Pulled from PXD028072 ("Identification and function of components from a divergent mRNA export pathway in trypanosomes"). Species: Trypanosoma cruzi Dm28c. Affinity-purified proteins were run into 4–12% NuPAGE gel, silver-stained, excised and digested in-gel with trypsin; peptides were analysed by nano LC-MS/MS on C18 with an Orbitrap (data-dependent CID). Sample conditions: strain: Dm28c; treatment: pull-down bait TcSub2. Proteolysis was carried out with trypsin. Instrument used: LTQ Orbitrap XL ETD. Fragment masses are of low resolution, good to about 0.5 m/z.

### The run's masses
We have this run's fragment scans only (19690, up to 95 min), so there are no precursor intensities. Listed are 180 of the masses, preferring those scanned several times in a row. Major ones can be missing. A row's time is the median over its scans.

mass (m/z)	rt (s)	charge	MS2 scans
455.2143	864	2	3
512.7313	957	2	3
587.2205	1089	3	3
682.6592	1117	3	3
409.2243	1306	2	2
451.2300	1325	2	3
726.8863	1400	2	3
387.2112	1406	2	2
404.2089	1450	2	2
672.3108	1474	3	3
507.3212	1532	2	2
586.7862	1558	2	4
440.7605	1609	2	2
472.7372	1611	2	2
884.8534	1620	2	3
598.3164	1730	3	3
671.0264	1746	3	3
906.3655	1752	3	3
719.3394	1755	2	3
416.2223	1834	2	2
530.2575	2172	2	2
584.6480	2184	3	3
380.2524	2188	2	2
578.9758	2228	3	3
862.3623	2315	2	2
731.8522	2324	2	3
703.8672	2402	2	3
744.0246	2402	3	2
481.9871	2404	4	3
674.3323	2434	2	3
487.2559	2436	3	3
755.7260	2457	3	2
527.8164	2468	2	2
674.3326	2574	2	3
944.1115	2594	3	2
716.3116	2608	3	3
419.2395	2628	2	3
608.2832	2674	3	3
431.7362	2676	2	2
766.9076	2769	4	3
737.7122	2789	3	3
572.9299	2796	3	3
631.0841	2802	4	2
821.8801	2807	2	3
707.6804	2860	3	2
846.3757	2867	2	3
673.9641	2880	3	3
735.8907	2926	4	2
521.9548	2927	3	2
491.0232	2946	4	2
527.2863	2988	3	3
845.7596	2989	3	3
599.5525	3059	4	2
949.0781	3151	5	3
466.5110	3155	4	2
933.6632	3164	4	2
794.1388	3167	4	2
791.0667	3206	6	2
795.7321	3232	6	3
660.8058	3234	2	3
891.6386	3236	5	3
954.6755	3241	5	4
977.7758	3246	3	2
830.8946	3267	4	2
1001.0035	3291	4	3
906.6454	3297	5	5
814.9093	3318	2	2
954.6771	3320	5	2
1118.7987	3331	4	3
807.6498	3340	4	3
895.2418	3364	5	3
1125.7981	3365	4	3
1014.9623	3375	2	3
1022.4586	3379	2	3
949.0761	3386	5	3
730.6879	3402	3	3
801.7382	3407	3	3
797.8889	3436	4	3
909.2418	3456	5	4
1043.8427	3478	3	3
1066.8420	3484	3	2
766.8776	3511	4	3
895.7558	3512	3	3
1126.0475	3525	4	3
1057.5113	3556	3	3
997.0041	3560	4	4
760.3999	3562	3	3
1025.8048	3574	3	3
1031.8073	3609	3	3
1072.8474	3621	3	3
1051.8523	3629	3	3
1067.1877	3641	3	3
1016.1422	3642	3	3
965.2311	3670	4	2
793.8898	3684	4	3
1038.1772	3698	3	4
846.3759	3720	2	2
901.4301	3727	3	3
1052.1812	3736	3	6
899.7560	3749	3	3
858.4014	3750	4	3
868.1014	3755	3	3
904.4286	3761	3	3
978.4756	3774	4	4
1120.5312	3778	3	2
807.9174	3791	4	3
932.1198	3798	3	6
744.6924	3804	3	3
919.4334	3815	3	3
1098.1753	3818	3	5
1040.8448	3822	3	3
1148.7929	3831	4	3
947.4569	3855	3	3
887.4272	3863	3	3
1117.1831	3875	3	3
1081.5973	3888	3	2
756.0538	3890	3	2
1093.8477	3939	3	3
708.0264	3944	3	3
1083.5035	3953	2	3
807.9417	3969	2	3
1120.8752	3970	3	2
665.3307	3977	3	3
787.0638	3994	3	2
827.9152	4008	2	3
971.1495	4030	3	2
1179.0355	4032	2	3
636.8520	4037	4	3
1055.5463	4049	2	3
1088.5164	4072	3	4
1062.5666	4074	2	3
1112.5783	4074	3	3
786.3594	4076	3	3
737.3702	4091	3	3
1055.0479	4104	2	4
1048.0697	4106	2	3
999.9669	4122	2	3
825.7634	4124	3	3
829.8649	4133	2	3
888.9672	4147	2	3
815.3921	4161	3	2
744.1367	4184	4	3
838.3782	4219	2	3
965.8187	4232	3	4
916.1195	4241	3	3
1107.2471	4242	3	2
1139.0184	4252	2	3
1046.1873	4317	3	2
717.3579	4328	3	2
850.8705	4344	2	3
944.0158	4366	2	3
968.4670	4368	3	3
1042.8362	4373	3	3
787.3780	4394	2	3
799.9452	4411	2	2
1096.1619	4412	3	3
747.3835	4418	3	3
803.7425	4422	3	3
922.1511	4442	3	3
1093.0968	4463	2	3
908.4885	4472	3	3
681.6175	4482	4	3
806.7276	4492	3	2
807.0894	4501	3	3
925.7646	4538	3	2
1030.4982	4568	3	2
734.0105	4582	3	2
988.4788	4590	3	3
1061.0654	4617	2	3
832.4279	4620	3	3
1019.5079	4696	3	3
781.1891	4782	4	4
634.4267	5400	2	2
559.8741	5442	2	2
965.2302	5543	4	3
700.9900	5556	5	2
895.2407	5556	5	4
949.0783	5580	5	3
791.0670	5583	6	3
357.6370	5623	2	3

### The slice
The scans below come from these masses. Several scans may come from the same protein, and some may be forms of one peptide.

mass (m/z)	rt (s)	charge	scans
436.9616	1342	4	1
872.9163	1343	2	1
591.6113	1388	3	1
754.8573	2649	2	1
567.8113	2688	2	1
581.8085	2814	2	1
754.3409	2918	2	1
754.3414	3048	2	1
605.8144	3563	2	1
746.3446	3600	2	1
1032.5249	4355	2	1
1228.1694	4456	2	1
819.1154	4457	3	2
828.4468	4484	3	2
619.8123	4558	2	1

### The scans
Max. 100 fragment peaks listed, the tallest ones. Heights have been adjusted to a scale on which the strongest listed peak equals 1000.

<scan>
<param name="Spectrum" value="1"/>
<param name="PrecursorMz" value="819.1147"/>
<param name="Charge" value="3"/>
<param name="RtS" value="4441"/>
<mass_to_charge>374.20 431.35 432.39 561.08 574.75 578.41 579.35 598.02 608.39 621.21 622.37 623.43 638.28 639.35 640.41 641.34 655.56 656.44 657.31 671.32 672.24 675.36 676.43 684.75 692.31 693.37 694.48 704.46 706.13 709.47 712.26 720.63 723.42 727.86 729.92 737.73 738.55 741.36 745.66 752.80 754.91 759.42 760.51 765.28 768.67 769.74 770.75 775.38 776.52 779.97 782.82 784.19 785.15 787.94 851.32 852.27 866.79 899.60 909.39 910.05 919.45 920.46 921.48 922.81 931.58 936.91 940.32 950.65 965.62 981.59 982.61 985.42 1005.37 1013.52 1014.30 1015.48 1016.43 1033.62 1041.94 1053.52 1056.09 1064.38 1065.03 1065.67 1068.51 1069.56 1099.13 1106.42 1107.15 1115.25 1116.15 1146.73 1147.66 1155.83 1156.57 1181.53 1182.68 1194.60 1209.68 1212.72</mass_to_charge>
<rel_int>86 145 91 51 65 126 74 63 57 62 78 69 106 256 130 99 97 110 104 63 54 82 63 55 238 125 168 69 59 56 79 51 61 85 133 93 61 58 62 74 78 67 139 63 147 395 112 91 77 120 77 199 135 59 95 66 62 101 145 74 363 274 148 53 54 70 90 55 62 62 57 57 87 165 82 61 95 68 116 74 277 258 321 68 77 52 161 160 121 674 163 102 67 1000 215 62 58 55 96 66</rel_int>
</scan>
Fragment matches:
m/z 374.20: y3+
m/z 431.35: y4+
m/z 578.41: y5+
m/z 638.28: y11++
m/z 639.35: b6+
m/z 640.41: b6+ isotope
m/z 655.56: b12++
m/z 675.36: y6-NH3+
m/z 692.31: y6+
m/z 693.37: y6+ isotope
m/z 694.48: y12++
m/z 851.32: b8-NH3+
m/z 852.27: b8-NH3+ isotope
m/z 909.39: y16++
m/z 919.45: y8+
m/z 920.46: y8+ isotope
m/z 981.59: b9+
m/z 1064.38: y19++
m/z 1068.51: b10+
m/z 1069.56: b10+ isotope
m/z 1146.73: y10+
m/z 1147.66: y10+ isotope
m/z 1181.53: b11+
m/z 1182.68: b11+ isotope
Possible peptides:
#1 NITPNVTQLSIQNLVQNFGNIK [99%]

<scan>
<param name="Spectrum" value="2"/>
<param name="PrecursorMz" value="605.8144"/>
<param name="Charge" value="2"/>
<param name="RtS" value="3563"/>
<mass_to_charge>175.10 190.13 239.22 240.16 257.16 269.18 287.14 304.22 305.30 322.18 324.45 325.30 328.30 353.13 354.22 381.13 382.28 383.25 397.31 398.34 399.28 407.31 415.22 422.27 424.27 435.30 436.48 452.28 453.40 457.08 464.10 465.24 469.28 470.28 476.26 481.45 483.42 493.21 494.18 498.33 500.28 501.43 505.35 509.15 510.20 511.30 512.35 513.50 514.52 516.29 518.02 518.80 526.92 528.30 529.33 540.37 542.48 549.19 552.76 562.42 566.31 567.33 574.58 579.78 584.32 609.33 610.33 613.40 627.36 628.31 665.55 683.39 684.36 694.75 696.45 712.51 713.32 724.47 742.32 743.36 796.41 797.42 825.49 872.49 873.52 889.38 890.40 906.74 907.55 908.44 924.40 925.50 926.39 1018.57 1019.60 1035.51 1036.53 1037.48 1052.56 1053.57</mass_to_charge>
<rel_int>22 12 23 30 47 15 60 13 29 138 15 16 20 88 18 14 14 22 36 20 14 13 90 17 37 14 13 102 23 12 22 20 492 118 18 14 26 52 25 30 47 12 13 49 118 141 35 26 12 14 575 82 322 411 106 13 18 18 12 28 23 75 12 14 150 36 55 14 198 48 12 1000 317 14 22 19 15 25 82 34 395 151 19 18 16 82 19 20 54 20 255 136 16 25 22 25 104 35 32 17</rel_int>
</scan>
Fragment matches:
m/z 175.10: y1+
m/z 287.14: b3+
m/z 322.18: y2+
m/z 397.31: b4-H2O+
m/z 415.22: b4+
m/z 452.28: y3-NH3+
m/z 453.40: y3-NH3+ isotope
m/z 469.28: y3+
m/z 470.28: y3+ isotope
m/z 500.28: a5+
m/z 510.20: b5-H2O+
m/z 511.30: b5-NH3+
m/z 512.35: b5-NH3+ isotope
m/z 518.02: y8-H2O++
m/z 526.92: y8++
m/z 528.30: b5+
m/z 529.33: b5+ isotope
m/z 562.42: y9++
m/z 566.31: y4-H2O+
m/z 567.33: y4-NH3+
m/z 584.32: y4+
m/z 609.33: b6-H2O+
m/z 610.33: b6-NH3+
m/z 627.36: b6+
m/z 628.31: b6+ isotope
m/z 683.39: y5+
m/z 684.36: y5+ isotope
m/z 724.47: b7-H2O+
m/z 742.32: b7+
m/z 743.36: b7+ isotope
m/z 796.41: y6+
m/z 797.42: y6+ isotope
m/z 889.38: b8+
m/z 890.40: b8+ isotope
m/z 907.55: y7-NH3+
m/z 908.44: y7-NH3+ isotope
m/z 924.40: y7+
m/z 925.50: y7+ isotope
m/z 1018.57: b9-H2O+
m/z 1035.51: y8-NH3+
m/z 1036.53: b9+
m/z 1037.48: b9+ isotope
m/z 1052.56: y8+
m/z 1053.57: y8+ isotope
Possible peptides:
#1 SAQQLVDFFR [99%]

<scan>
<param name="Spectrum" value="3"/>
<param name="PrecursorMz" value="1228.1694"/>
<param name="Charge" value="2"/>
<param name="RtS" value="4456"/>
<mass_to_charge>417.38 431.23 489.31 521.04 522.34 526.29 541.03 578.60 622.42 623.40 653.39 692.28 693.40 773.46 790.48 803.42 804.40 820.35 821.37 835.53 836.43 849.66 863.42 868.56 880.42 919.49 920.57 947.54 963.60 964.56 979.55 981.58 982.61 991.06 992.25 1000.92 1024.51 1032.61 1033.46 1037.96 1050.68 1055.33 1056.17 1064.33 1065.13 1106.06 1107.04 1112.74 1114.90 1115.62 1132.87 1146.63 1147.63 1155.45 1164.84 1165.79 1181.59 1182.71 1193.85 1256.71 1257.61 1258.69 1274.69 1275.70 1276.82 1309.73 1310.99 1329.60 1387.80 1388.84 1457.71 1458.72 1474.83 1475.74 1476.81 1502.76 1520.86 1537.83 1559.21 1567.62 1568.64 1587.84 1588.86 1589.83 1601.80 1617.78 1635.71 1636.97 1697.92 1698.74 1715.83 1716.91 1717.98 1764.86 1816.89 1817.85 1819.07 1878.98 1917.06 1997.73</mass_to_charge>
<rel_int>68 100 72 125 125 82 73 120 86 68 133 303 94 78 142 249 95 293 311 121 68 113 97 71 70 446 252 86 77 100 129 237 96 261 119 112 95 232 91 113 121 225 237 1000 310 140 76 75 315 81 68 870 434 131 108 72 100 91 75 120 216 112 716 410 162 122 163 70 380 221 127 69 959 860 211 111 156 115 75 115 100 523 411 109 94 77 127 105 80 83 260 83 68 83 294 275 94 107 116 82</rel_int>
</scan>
The same neutral mass as scan 1, at another charge and at about the same time. Recurring here: scan 1's b9+, b11+, y4+, y6+, y8+, y10+ and y19++.
Fragment matches:
m/z 431.23: y4+
m/z 522.34: b5-H2O+
m/z 622.42: b6-NH3+
m/z 692.28: y6+
m/z 693.40: y6+ isotope
m/z 803.42: y7-NH3+
m/z 804.40: y7-NH3+ isotope
m/z 820.35: y7+
m/z 868.56: b8+
m/z 919.49: y8+
m/z 920.57: y8+ isotope
m/z 963.60: b9-H2O+
m/z 964.56: b9-NH3+
m/z 981.58: b9+
m/z 982.61: b9+ isotope
m/z 1032.61: y9+
m/z 1033.46: y9+ isotope
m/z 1064.33: y19++
m/z 1114.90: y20++
m/z 1146.63: y10+
m/z 1147.63: y10+ isotope
m/z 1181.59: b11+
m/z 1182.71: b11+ isotope
m/z 1256.71: y11-H2O+
m/z 1257.61: y11-NH3+
m/z 1258.69: y11-NH3+ isotope
m/z 1274.69: y11+
m/z 1275.70: y11+ isotope
m/z 1309.73: b12+
m/z 1387.80: y12+
m/z 1388.84: y12+ isotope
m/z 1474.83: y13+
m/z 1475.74: y13+ isotope
m/z 1587.84: y14+
m/z 1588.86: y14+ isotope
m/z 1617.78: b15-H2O+
m/z 1697.92: y15-H2O+
m/z 1698.74: y15-H2O+ isotope
m/z 1715.83: y15+
m/z 1716.91: y15+ isotope
m/z 1816.89: y16+
m/z 1817.85: y16+ isotope
Possible peptides:
#1 NITPNVTQLSIQNLVQNFGNIK [99%]

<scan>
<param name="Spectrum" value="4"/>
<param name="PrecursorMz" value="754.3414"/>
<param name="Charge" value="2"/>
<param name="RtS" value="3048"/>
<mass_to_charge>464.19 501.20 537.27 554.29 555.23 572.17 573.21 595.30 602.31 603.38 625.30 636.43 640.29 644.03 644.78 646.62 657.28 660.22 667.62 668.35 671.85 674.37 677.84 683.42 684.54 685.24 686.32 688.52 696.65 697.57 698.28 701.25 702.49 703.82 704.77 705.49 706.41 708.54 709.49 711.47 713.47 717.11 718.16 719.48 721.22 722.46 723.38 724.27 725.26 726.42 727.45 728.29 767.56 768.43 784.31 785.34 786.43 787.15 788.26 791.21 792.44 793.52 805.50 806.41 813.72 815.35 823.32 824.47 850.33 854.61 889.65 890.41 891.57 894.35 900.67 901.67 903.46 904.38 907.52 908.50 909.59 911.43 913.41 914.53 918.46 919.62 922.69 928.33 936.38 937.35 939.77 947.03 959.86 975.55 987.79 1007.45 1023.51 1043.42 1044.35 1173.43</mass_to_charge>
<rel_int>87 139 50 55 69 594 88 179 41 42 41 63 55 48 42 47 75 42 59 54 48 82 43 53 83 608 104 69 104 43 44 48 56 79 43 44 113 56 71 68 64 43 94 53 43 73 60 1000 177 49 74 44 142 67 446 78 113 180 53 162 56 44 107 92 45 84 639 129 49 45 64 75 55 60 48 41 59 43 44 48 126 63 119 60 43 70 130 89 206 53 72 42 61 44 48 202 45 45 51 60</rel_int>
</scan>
Fragment matches:
m/z 464.19: y4+
m/z 501.20: b4+
m/z 555.23: b5-NH3+
m/z 572.17: b5+
m/z 573.21: b5+ isotope
m/z 595.30: y5+
m/z 685.24: b6+
m/z 686.32: b6+ isotope
m/z 724.27: y6+
m/z 725.26: y6+ isotope
m/z 784.31: b7+
m/z 785.34: b7+ isotope
m/z 823.32: y7+
m/z 824.47: y7+ isotope
m/z 913.41: b8+
m/z 914.53: b8+ isotope
m/z 918.46: y8-H2O+
m/z 936.38: y8+
m/z 937.35: y8+ isotope
m/z 1007.45: y9+
m/z 1044.35: b9+
m/z 1173.43: b10+
Possible peptides:
#1 [Gln->pyro-Glu]-QM[Oxidation]NQALVEMESTK [99%]

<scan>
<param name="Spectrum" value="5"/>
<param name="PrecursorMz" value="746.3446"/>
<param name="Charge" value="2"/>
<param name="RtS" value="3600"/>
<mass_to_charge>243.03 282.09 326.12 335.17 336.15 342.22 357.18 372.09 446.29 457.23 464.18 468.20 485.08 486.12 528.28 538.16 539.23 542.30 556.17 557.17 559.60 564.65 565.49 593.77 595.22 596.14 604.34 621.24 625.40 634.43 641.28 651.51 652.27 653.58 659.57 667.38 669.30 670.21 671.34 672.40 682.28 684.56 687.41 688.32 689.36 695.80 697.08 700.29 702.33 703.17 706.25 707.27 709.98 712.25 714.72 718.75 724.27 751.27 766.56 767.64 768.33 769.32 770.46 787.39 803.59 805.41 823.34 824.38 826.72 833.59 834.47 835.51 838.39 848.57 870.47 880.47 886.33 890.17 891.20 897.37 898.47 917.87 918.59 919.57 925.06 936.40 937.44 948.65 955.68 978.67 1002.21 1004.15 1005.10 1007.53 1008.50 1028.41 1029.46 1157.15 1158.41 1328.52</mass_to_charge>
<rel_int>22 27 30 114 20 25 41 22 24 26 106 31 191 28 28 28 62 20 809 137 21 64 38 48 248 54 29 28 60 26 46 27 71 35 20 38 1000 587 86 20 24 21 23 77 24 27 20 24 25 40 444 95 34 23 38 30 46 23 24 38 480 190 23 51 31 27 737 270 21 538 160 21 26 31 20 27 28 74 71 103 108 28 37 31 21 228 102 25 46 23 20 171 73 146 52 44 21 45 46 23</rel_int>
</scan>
Compared with scan 4, the neutral mass is about 15.99 Da lighter. The peaks in common include that scan's y4+, y5+, y6+, y7+, y8+ and y9+. Shifted by that mass: that scan's b4+ to 485.08, b5+ to 556.17, b6+ to 669.30, b7+ to 768.33, b8+ to 897.37.
Fragment matches:
m/z 243.03: b2+
m/z 335.17: y3+
m/z 357.18: b3+
m/z 457.23: a4+
m/z 464.18: y4+
m/z 468.20: b4-NH3+
m/z 485.08: b4+
m/z 486.12: b4+ isotope
m/z 528.28: a5+
m/z 538.16: b5-H2O+
m/z 539.23: b5-NH3+
m/z 556.17: b5+
m/z 557.17: b5+ isotope
m/z 595.22: y5+
m/z 596.14: y5+ isotope
m/z 641.28: a6+
m/z 652.27: b6-NH3+
m/z 669.30: b6+
m/z 706.25: y6-H2O+
m/z 724.27: y6+
m/z 751.27: b7-NH3+
m/z 768.33: b7+
m/z 769.32: b7+ isotope
m/z 805.41: y7-H2O+
m/z 823.34: y7+
m/z 824.38: y7+ isotope
m/z 897.37: b8+
m/z 936.40: y8+
m/z 937.44: y8+ isotope
m/z 1007.53: y9+
m/z 1008.50: y9+ isotope
m/z 1028.41: b9+
m/z 1029.46: b9+ isotope
m/z 1328.52: b12-NH3+
Possible peptides:
#1 [Gln->pyro-Glu]-QMNQALVEMESTK [99%]

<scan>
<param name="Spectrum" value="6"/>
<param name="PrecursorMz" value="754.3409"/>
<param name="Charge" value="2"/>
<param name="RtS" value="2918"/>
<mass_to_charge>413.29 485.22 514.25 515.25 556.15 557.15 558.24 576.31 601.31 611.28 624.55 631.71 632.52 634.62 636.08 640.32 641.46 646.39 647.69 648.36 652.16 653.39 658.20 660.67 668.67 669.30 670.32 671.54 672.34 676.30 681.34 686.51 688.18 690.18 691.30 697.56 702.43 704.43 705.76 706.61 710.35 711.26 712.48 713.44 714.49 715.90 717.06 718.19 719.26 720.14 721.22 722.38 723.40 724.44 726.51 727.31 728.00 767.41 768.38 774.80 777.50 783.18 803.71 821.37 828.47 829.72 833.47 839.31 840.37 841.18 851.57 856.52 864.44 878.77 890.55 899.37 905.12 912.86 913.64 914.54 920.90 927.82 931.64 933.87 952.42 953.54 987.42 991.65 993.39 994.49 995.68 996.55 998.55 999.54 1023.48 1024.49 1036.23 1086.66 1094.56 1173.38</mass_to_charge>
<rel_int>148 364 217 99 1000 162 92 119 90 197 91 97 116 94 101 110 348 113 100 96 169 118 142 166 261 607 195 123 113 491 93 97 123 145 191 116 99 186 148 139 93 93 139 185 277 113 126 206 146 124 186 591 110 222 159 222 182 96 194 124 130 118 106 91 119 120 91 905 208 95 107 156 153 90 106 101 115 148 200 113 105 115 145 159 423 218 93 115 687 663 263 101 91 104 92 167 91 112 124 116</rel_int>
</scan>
Compared with scan 5, this peptide measures about 15.99 Da heavier. Recurring here: scan 5's b4+, b5+, b6+ and b7+. Moved by the same mass: scan 5's y5+ to 611.28, y7+ to 839.31, y8+ to 952.42, y9+ to 1023.48.
Fragment matches:
m/z 485.22: b4+
m/z 556.15: b5+
m/z 557.15: b5+ isotope
m/z 611.28: y5+
m/z 669.30: b6+
m/z 670.32: b6+ isotope
m/z 768.38: b7+
m/z 821.37: y7-H2O+
m/z 839.31: y7+
m/z 840.37: y7+ isotope
m/z 952.42: y8+
m/z 953.54: y8+ isotope
m/z 1023.48: y9+
Possible peptides:
#1 [Gln->pyro-Glu]-QMNQALVEM[Oxidation]ESTK [98%]

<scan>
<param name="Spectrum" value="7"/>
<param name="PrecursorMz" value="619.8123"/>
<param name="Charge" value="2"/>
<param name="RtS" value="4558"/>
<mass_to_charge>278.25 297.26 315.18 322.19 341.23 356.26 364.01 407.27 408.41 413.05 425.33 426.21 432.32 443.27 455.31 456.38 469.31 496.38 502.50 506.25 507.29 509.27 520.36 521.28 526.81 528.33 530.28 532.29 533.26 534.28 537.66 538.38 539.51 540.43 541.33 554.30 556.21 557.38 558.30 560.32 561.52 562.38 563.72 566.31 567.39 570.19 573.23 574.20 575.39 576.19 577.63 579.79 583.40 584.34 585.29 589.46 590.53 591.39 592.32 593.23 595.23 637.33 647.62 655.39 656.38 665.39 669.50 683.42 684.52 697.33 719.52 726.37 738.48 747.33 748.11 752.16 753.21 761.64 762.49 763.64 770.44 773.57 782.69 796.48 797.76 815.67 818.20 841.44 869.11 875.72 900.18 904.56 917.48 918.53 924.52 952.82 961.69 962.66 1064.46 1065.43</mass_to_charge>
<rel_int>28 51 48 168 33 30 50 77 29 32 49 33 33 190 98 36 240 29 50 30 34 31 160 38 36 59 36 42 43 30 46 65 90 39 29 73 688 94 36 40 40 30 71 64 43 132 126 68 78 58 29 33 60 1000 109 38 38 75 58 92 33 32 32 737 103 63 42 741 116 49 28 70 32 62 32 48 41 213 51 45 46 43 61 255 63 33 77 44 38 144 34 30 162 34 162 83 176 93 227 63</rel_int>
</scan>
Relative to scan 2, this peptide measures about 28.00 Da heavier. Shared peaks include scan 2's y2+, y3+, y4+, y5+, y6+ and y7+. Shifted by that mass: scan 2's b3+ to 315.18, b4+ to 443.27, b5+ to 556.21, b6+ to 655.39, b7+ to 770.44.
Fragment matches:
m/z 297.26: b3-H2O+
m/z 315.18: b3+
m/z 322.19: y2+
m/z 443.27: b4+
m/z 469.31: y3+
m/z 538.38: b5-H2O+
m/z 556.21: b5+
m/z 557.38: b5+ isotope
m/z 566.31: y4-H2O+
m/z 584.34: y4+
m/z 585.29: y4+ isotope
m/z 637.33: b6-H2O+
m/z 655.39: b6+
m/z 656.38: b6+ isotope
m/z 665.39: y5-H2O+
m/z 683.42: y5+
m/z 684.52: y5+ isotope
m/z 770.44: b7+
m/z 796.48: y6+
m/z 917.48: b8+
m/z 918.53: b8+ isotope
m/z 924.52: y7+
m/z 1064.46: b9+
m/z 1065.43: b9+ isotope
Possible peptides:
#1 [Formyl]-SAQQLVDFFR [80%]
#2 S[Formyl]AQQLVDFFR [10%]
The site of the modification is ambiguous.

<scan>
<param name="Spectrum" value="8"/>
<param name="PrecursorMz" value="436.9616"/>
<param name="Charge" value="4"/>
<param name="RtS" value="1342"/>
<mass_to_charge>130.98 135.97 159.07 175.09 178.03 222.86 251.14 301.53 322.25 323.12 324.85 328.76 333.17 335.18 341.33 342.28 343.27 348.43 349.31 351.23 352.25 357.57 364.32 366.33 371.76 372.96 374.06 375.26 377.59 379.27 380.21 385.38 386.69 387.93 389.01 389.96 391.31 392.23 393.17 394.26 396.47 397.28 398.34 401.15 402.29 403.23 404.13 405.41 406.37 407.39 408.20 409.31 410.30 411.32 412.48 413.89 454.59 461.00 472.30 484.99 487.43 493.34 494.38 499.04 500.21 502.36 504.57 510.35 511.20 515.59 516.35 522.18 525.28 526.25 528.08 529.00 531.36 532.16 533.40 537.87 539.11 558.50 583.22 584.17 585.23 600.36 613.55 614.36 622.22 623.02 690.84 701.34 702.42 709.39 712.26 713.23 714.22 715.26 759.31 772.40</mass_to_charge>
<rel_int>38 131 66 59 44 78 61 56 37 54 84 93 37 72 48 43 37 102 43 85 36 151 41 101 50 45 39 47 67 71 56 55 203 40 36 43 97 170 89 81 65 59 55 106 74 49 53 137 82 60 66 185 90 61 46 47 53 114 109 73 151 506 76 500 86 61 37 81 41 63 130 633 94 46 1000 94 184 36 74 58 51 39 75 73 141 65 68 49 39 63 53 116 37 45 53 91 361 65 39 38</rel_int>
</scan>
Fragment matches:
m/z 251.14: b2+
m/z 335.18: y3+
m/z 351.23: y6++
m/z 386.69: y7++
m/z 461.00: y12+++
m/z 472.30: y4+
m/z 487.43: b8++
m/z 499.04: y13+++
m/z 528.08: y14+++
m/z 600.36: y5+
m/z 701.34: y6+
m/z 702.42: y6+ isotope
m/z 759.31: b6+
m/z 772.40: y7+
Possible peptides:
#1 YSNHQELTATQHTSK [99%]

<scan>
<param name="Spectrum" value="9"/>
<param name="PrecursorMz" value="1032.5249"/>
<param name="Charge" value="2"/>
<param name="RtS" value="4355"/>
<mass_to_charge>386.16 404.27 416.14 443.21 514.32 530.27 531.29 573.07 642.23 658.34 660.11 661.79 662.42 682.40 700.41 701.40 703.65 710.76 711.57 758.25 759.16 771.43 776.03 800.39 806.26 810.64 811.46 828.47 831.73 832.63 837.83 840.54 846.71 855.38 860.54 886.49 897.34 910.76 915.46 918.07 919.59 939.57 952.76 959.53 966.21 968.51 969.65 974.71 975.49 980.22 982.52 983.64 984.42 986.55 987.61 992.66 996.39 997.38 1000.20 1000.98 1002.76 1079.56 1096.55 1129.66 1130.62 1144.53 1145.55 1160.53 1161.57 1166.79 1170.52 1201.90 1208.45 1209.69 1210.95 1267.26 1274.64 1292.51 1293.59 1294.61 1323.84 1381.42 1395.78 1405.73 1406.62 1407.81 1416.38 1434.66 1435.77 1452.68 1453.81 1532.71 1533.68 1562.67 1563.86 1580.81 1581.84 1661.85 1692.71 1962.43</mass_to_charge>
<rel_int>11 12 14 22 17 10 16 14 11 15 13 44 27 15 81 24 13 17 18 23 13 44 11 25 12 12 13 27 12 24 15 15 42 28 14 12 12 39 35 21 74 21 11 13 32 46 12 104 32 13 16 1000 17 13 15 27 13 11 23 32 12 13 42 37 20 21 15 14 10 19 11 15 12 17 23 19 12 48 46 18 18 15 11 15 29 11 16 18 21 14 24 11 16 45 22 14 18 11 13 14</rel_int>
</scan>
Fragment matches: -
Possible peptides: not identified

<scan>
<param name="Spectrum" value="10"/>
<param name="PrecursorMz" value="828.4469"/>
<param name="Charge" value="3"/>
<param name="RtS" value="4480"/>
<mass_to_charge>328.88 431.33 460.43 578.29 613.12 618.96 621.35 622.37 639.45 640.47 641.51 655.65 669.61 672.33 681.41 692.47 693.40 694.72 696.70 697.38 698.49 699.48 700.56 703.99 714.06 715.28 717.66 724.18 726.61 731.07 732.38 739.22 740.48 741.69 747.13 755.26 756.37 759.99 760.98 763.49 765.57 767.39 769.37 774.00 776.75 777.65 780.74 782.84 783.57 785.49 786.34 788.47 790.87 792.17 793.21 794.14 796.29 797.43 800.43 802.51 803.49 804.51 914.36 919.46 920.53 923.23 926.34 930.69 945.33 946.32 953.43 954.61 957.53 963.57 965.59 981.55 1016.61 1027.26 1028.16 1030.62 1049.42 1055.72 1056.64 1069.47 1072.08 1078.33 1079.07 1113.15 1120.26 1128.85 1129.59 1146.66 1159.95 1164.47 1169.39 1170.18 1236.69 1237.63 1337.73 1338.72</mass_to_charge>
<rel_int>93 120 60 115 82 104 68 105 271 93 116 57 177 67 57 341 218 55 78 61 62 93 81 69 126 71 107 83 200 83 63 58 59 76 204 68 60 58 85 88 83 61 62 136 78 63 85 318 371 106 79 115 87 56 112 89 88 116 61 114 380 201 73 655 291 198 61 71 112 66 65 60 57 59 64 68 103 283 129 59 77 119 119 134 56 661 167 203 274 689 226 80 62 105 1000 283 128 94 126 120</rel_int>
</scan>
Relative to scan 3, the neutral mass is about 27.99 Da heavier. The peaks in common include that scan's b9+, y4+, y6+, y8+ and y10+. Moved by the same mass, divided by the ion's charge: scan 3's b12+ to 1337.73, y19++ to 1078.33, y20++ to 1128.85.
Fragment matches:
m/z 431.33: y4+
m/z 460.43: y8++
m/z 578.29: y5+
m/z 621.35: b6-H2O+
m/z 622.37: b6-NH3+
m/z 639.45: b6+
m/z 640.47: b6+ isotope
m/z 669.61: b12++
m/z 692.47: y6+
m/z 694.72: y12++
m/z 717.66: b13-H2O++
m/z 726.61: b13++
m/z 740.48: b7+
m/z 782.84: b14++
m/z 802.51: y7-H2O+
m/z 803.49: y7-NH3+
m/z 804.51: y7-NH3+ isotope
m/z 919.46: y8+
m/z 920.53: y8+ isotope
m/z 923.23: y16++
m/z 981.55: b9+
m/z 1027.26: b18++
m/z 1055.72: b19++
m/z 1078.33: y19++
m/z 1128.85: y20++
m/z 1129.59: y10-NH3+
m/z 1146.66: y10+
m/z 1169.39: b21++
m/z 1337.73: b12+
m/z 1338.72: b12+ isotope
Possible peptides:
#1 NITPNVTQLS[Formyl]IQNLVQNFGNIK [85%]
#2 another sequence or form [15%]

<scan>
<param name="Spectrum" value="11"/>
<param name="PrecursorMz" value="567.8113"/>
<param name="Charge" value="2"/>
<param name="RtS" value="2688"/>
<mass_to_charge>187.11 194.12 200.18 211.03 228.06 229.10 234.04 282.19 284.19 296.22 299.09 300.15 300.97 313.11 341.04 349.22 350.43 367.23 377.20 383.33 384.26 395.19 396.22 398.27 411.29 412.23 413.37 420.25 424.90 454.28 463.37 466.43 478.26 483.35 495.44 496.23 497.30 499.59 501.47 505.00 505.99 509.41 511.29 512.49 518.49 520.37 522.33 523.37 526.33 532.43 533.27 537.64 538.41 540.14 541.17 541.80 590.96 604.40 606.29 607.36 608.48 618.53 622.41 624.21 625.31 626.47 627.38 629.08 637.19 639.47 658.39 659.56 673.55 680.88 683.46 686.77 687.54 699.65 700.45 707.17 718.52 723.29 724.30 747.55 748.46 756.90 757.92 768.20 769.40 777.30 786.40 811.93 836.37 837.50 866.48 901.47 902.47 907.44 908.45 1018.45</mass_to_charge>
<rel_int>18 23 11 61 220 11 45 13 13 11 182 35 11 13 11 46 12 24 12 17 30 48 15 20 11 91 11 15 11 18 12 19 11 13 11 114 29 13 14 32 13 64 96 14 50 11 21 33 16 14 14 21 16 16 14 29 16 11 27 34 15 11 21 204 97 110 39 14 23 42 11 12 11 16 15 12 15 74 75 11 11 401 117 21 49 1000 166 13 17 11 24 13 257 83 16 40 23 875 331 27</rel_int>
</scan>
Fragment matches:
m/z 211.03: b2-NH3+
m/z 228.06: b2+
m/z 234.04: y2+
m/z 299.09: b3+
m/z 349.22: y3+
m/z 384.26: a4+
m/z 395.19: b4-NH3+
m/z 396.22: b4-NH3+ isotope
m/z 412.23: b4+
m/z 413.37: b4+ isotope
m/z 496.23: y4+
m/z 497.30: y4+ isotope
m/z 511.29: b5+
m/z 606.29: y5-H2O+
m/z 622.41: b6-NH3+
m/z 624.21: y5+
m/z 625.31: y5+ isotope
m/z 723.29: y6+
m/z 724.30: y6+ isotope
m/z 786.40: b7+
m/z 836.37: y7+
m/z 837.50: y7+ isotope
m/z 901.47: b8+
m/z 902.47: b8+ isotope
m/z 907.44: y8+
m/z 908.45: y8+ isotope
m/z 1018.45: y9-NH3+
Possible peptides:
#1 VQALVQFDSK [99%]

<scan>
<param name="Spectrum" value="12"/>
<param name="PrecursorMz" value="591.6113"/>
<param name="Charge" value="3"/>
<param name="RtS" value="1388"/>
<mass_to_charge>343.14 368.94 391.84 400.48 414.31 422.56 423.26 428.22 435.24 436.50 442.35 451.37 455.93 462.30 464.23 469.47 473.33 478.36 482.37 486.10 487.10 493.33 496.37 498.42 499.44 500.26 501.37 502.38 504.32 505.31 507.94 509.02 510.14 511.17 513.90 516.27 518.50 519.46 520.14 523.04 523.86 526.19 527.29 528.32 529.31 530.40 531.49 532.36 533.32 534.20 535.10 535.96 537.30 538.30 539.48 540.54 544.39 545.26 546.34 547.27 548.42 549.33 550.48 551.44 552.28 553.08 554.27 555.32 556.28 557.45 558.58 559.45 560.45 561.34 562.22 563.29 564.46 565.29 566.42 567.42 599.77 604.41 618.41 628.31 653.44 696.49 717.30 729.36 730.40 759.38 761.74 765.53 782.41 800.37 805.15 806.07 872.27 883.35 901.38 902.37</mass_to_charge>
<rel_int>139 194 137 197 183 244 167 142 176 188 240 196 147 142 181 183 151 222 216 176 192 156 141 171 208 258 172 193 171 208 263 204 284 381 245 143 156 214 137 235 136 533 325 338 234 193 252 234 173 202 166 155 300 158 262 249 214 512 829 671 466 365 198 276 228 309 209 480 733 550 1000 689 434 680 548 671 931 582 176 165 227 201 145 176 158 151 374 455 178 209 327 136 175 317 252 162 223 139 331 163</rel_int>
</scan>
Against scan 8, this peptide measures about 27.99 Da heavier. Recurring here: that scan's b6+. Moved by the same mass: scan 8's y4+ to 500.26, y5+ to 628.31, y6+ to 729.36, y7+ to 800.37.
Fragment matches:
m/z 451.37: y8++
m/z 500.26: y4+
m/z 507.94: y9++
m/z 628.31: y5+
m/z 729.36: y6+
m/z 730.40: y6+ isotope
m/z 759.38: b6+
m/z 761.74: y13++
m/z 800.37: y7+
m/z 872.27: b7+
m/z 901.38: y8+
m/z 902.37: y8+ isotope
Possible peptides:
#1 YSNHQELTATQHTS[Formyl]K [55%]
#2 YSNHQELTATQHT[Formyl]SK [35%]
The site of the modification is ambiguous.

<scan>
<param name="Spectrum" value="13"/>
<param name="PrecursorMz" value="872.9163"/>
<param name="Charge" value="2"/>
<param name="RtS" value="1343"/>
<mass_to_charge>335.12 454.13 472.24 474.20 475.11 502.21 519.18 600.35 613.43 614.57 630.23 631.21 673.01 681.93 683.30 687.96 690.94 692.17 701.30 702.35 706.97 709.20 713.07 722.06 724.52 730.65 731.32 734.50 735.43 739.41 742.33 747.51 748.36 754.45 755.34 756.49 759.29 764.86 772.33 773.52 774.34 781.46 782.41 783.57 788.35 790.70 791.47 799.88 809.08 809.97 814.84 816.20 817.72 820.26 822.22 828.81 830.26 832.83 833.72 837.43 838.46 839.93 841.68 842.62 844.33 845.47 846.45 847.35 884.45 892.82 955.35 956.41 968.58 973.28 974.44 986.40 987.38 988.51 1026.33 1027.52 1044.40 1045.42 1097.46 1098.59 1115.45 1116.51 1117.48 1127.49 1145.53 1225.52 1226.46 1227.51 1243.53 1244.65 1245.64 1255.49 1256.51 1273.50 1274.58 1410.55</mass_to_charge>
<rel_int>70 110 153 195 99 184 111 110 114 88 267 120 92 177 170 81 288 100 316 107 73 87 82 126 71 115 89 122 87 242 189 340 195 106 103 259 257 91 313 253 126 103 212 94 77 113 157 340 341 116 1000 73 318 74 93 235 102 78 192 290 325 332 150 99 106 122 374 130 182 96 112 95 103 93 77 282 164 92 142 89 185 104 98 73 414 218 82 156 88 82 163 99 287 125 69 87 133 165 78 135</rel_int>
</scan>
Same neutral mass as scan 8, in a different charge state and at about the same time. Recurring here: scan 8's b6+, y3+, y4+, y5+, y6+ and y7+.
Fragment matches:
m/z 335.12: y3+
m/z 454.13: y4-H2O+
m/z 472.24: y4+
m/z 474.20: a4+
m/z 502.21: b4+
m/z 600.35: y5+
m/z 630.23: b5+
m/z 631.21: b5+ isotope
m/z 683.30: y6-H2O+
m/z 690.94: y12++
m/z 701.30: y6+
m/z 702.35: y6+ isotope
m/z 731.32: a6+
m/z 759.29: b6+
m/z 772.33: y7+
m/z 799.88: b14++
m/z 955.35: b8-H2O+
m/z 973.28: b8+
m/z 986.40: y9+
m/z 987.38: y9+ isotope
m/z 1044.40: b9+
m/z 1045.42: b9+ isotope
m/z 1097.46: y10-H2O+
m/z 1098.59: y10-H2O+ isotope
m/z 1115.45: y10+
m/z 1116.51: y10+ isotope
m/z 1127.49: b10-H2O+
m/z 1145.53: b10+
m/z 1225.52: y11-H2O+
m/z 1243.53: y11+
m/z 1244.65: y11+ isotope
m/z 1255.49: b11-H2O+
m/z 1256.51: b11-NH3+
m/z 1273.50: b11+
m/z 1274.58: b11+ isotope
m/z 1410.55: b12+
Possible peptides:
#1 YSNHQELTATQHTSK [99%]

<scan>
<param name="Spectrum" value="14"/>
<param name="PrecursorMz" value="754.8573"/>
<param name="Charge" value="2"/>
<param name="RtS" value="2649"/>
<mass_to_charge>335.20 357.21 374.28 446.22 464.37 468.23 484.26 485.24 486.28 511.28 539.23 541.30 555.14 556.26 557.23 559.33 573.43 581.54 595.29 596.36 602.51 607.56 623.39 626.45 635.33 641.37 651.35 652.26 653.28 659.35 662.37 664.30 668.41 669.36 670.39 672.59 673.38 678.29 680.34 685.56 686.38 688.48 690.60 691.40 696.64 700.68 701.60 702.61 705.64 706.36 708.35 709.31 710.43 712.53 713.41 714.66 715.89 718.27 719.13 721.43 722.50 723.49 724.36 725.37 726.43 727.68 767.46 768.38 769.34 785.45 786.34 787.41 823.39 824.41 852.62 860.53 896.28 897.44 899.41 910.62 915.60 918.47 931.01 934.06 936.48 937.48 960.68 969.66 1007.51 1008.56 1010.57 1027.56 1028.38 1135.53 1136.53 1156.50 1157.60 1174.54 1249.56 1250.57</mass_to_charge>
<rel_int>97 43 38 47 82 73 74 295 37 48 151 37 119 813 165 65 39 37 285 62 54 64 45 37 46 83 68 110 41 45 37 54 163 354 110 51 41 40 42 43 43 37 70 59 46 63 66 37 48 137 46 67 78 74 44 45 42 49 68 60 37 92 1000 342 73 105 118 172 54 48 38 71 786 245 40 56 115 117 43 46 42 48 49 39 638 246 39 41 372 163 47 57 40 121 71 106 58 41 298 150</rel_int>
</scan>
Compared with scan 5, the neutral mass is about 17.03 Da heavier. Shared peaks include scan 5's y3+, y4+, y5+, y6+, y7+, y8+ and y9+. Shifted by that mass: that scan's b3+ to 374.28, b6+ to 686.38, b7+ to 785.45.
Fragment matches:
m/z 335.20: y3+
m/z 357.21: b3-NH3+
m/z 374.28: b3+
m/z 446.22: y4-H2O+
m/z 464.37: y4+
m/z 484.26: b4-H2O+
m/z 485.24: b4-NH3+
m/z 486.28: b4-NH3+ isotope
m/z 555.14: b5-H2O+
m/z 556.26: b5-NH3+
m/z 557.23: b5-NH3+ isotope
m/z 595.29: y5+
m/z 596.36: y5+ isotope
m/z 668.41: b6-H2O+
m/z 669.36: b6-NH3+
m/z 670.39: b6-NH3+ isotope
m/z 686.38: b6+
m/z 706.36: y6-H2O+
m/z 724.36: y6+
m/z 725.37: y6+ isotope
m/z 767.46: b7-H2O+
m/z 768.38: b7-NH3+
m/z 769.34: b7-NH3+ isotope
m/z 785.45: b7+
m/z 823.39: y7+
m/z 824.41: y7+ isotope
m/z 897.44: b8-NH3+
m/z 918.47: y8-H2O+
m/z 936.48: y8+
m/z 937.48: y8+ isotope
m/z 1007.51: y9+
m/z 1008.56: y9+ isotope
m/z 1027.56: b9-H2O+
m/z 1135.53: y10+
m/z 1136.53: y10+ isotope
m/z 1156.50: b10-H2O+
m/z 1157.60: b10-H2O+ isotope
m/z 1174.54: b10+
m/z 1249.56: y11+
m/z 1250.57: y11+ isotope
Possible peptides:
#1 QMNQALVEMESTK [99%]

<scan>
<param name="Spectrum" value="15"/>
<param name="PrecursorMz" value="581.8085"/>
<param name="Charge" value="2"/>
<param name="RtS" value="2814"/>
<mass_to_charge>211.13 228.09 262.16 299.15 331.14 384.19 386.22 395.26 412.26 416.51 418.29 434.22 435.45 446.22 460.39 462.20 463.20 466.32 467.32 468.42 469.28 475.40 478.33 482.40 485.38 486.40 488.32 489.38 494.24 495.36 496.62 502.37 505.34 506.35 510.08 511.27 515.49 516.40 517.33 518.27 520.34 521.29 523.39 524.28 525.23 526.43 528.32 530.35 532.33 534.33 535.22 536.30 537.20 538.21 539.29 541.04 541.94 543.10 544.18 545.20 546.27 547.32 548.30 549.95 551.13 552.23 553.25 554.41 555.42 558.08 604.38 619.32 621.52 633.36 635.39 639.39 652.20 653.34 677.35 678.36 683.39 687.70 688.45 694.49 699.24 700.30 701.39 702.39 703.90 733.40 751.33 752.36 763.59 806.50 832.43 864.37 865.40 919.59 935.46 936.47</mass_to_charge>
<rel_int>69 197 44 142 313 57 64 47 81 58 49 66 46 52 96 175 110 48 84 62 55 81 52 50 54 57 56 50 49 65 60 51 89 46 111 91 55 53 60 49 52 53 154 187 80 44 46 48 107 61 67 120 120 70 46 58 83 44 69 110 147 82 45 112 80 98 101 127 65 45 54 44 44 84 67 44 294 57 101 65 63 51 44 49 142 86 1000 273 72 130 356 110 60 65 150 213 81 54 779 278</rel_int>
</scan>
Compared with scan 11, the neutral mass is about 27.99 Da heavier. Recurring here: that scan's b2+, b3+ and b4+. Shifted by that mass: that scan's y2+ to 262.16, y4+ to 524.28, y5+ to 652.20, y6+ to 751.33, y7+ to 864.37.
Fragment matches:
m/z 211.13: b2-NH3+
m/z 228.09: b2+
m/z 262.16: y2+
m/z 299.15: b3+
m/z 384.19: a4+
m/z 395.26: b4-NH3+
m/z 412.26: b4+
m/z 494.24: b5-NH3+
m/z 524.28: y4+
m/z 525.23: y4+ isotope
m/z 532.33: y9++
m/z 639.39: b6+
m/z 652.20: y5+
m/z 653.34: y5+ isotope
m/z 751.33: y6+
m/z 752.36: y6+ isotope
m/z 864.37: y7+
m/z 865.40: y7+ isotope
m/z 935.46: y8+
m/z 936.47: y8+ isotope
Possible peptides:
#1 VQALVQFDS[Formyl]K [90%]

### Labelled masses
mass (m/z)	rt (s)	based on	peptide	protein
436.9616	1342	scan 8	YSNHQELTATQHTSK	RNA-binding protein (V5BDL5)
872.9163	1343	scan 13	YSNHQELTATQHTSK	RNA-binding protein (V5BDL5)
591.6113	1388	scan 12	YSNHQELTATQHTS[Formyl]K (site uncertain)	RNA-binding protein (V5BDL5)
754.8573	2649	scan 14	QMNQALVEMESTK	RNA-binding protein (V5BDL5)
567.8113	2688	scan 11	VQALVQFDSK	RNA-binding protein (V5BDL5)
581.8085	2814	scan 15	VQALVQFDS[Formyl]K	RNA-binding protein (V5BDL5)
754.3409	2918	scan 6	[Gln->pyro-Glu]-QMNQALVEM[Oxidation]ESTK	RNA-binding protein (V5BDL5)
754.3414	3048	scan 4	[Gln->pyro-Glu]-QM[Oxidation]NQALVEMESTK	RNA-binding protein (V5BDL5)
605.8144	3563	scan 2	SAQQLVDFFR	RNA-binding protein (V5BDL5)
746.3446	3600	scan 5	[Gln->pyro-Glu]-QMNQALVEMESTK	RNA-binding protein (V5BDL5)
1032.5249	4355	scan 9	unassigned	-
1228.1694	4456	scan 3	NITPNVTQLSIQNLVQNFGNIK	RNA-binding protein (V5BDL5)
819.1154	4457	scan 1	NITPNVTQLSIQNLVQNFGNIK	RNA-binding protein (V5BDL5)
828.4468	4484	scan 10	NITPNVTQLS[Formyl]IQNLVQNFGNIK	RNA-binding protein (V5BDL5)
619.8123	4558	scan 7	[Formyl]-SAQQLVDFFR (site uncertain)	RNA-binding protein (V5BDL5)

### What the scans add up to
- Scans 1, 2, 3, 4, 5, 6, 7, 8, 10, 11, 12, 13, 14 and 15: 5 peptides of RNA-binding protein (TCDM_05647, V5BDL5). These scans cover residues 83-104, 111-133, 149-163 and 216-225 of its 315 residues.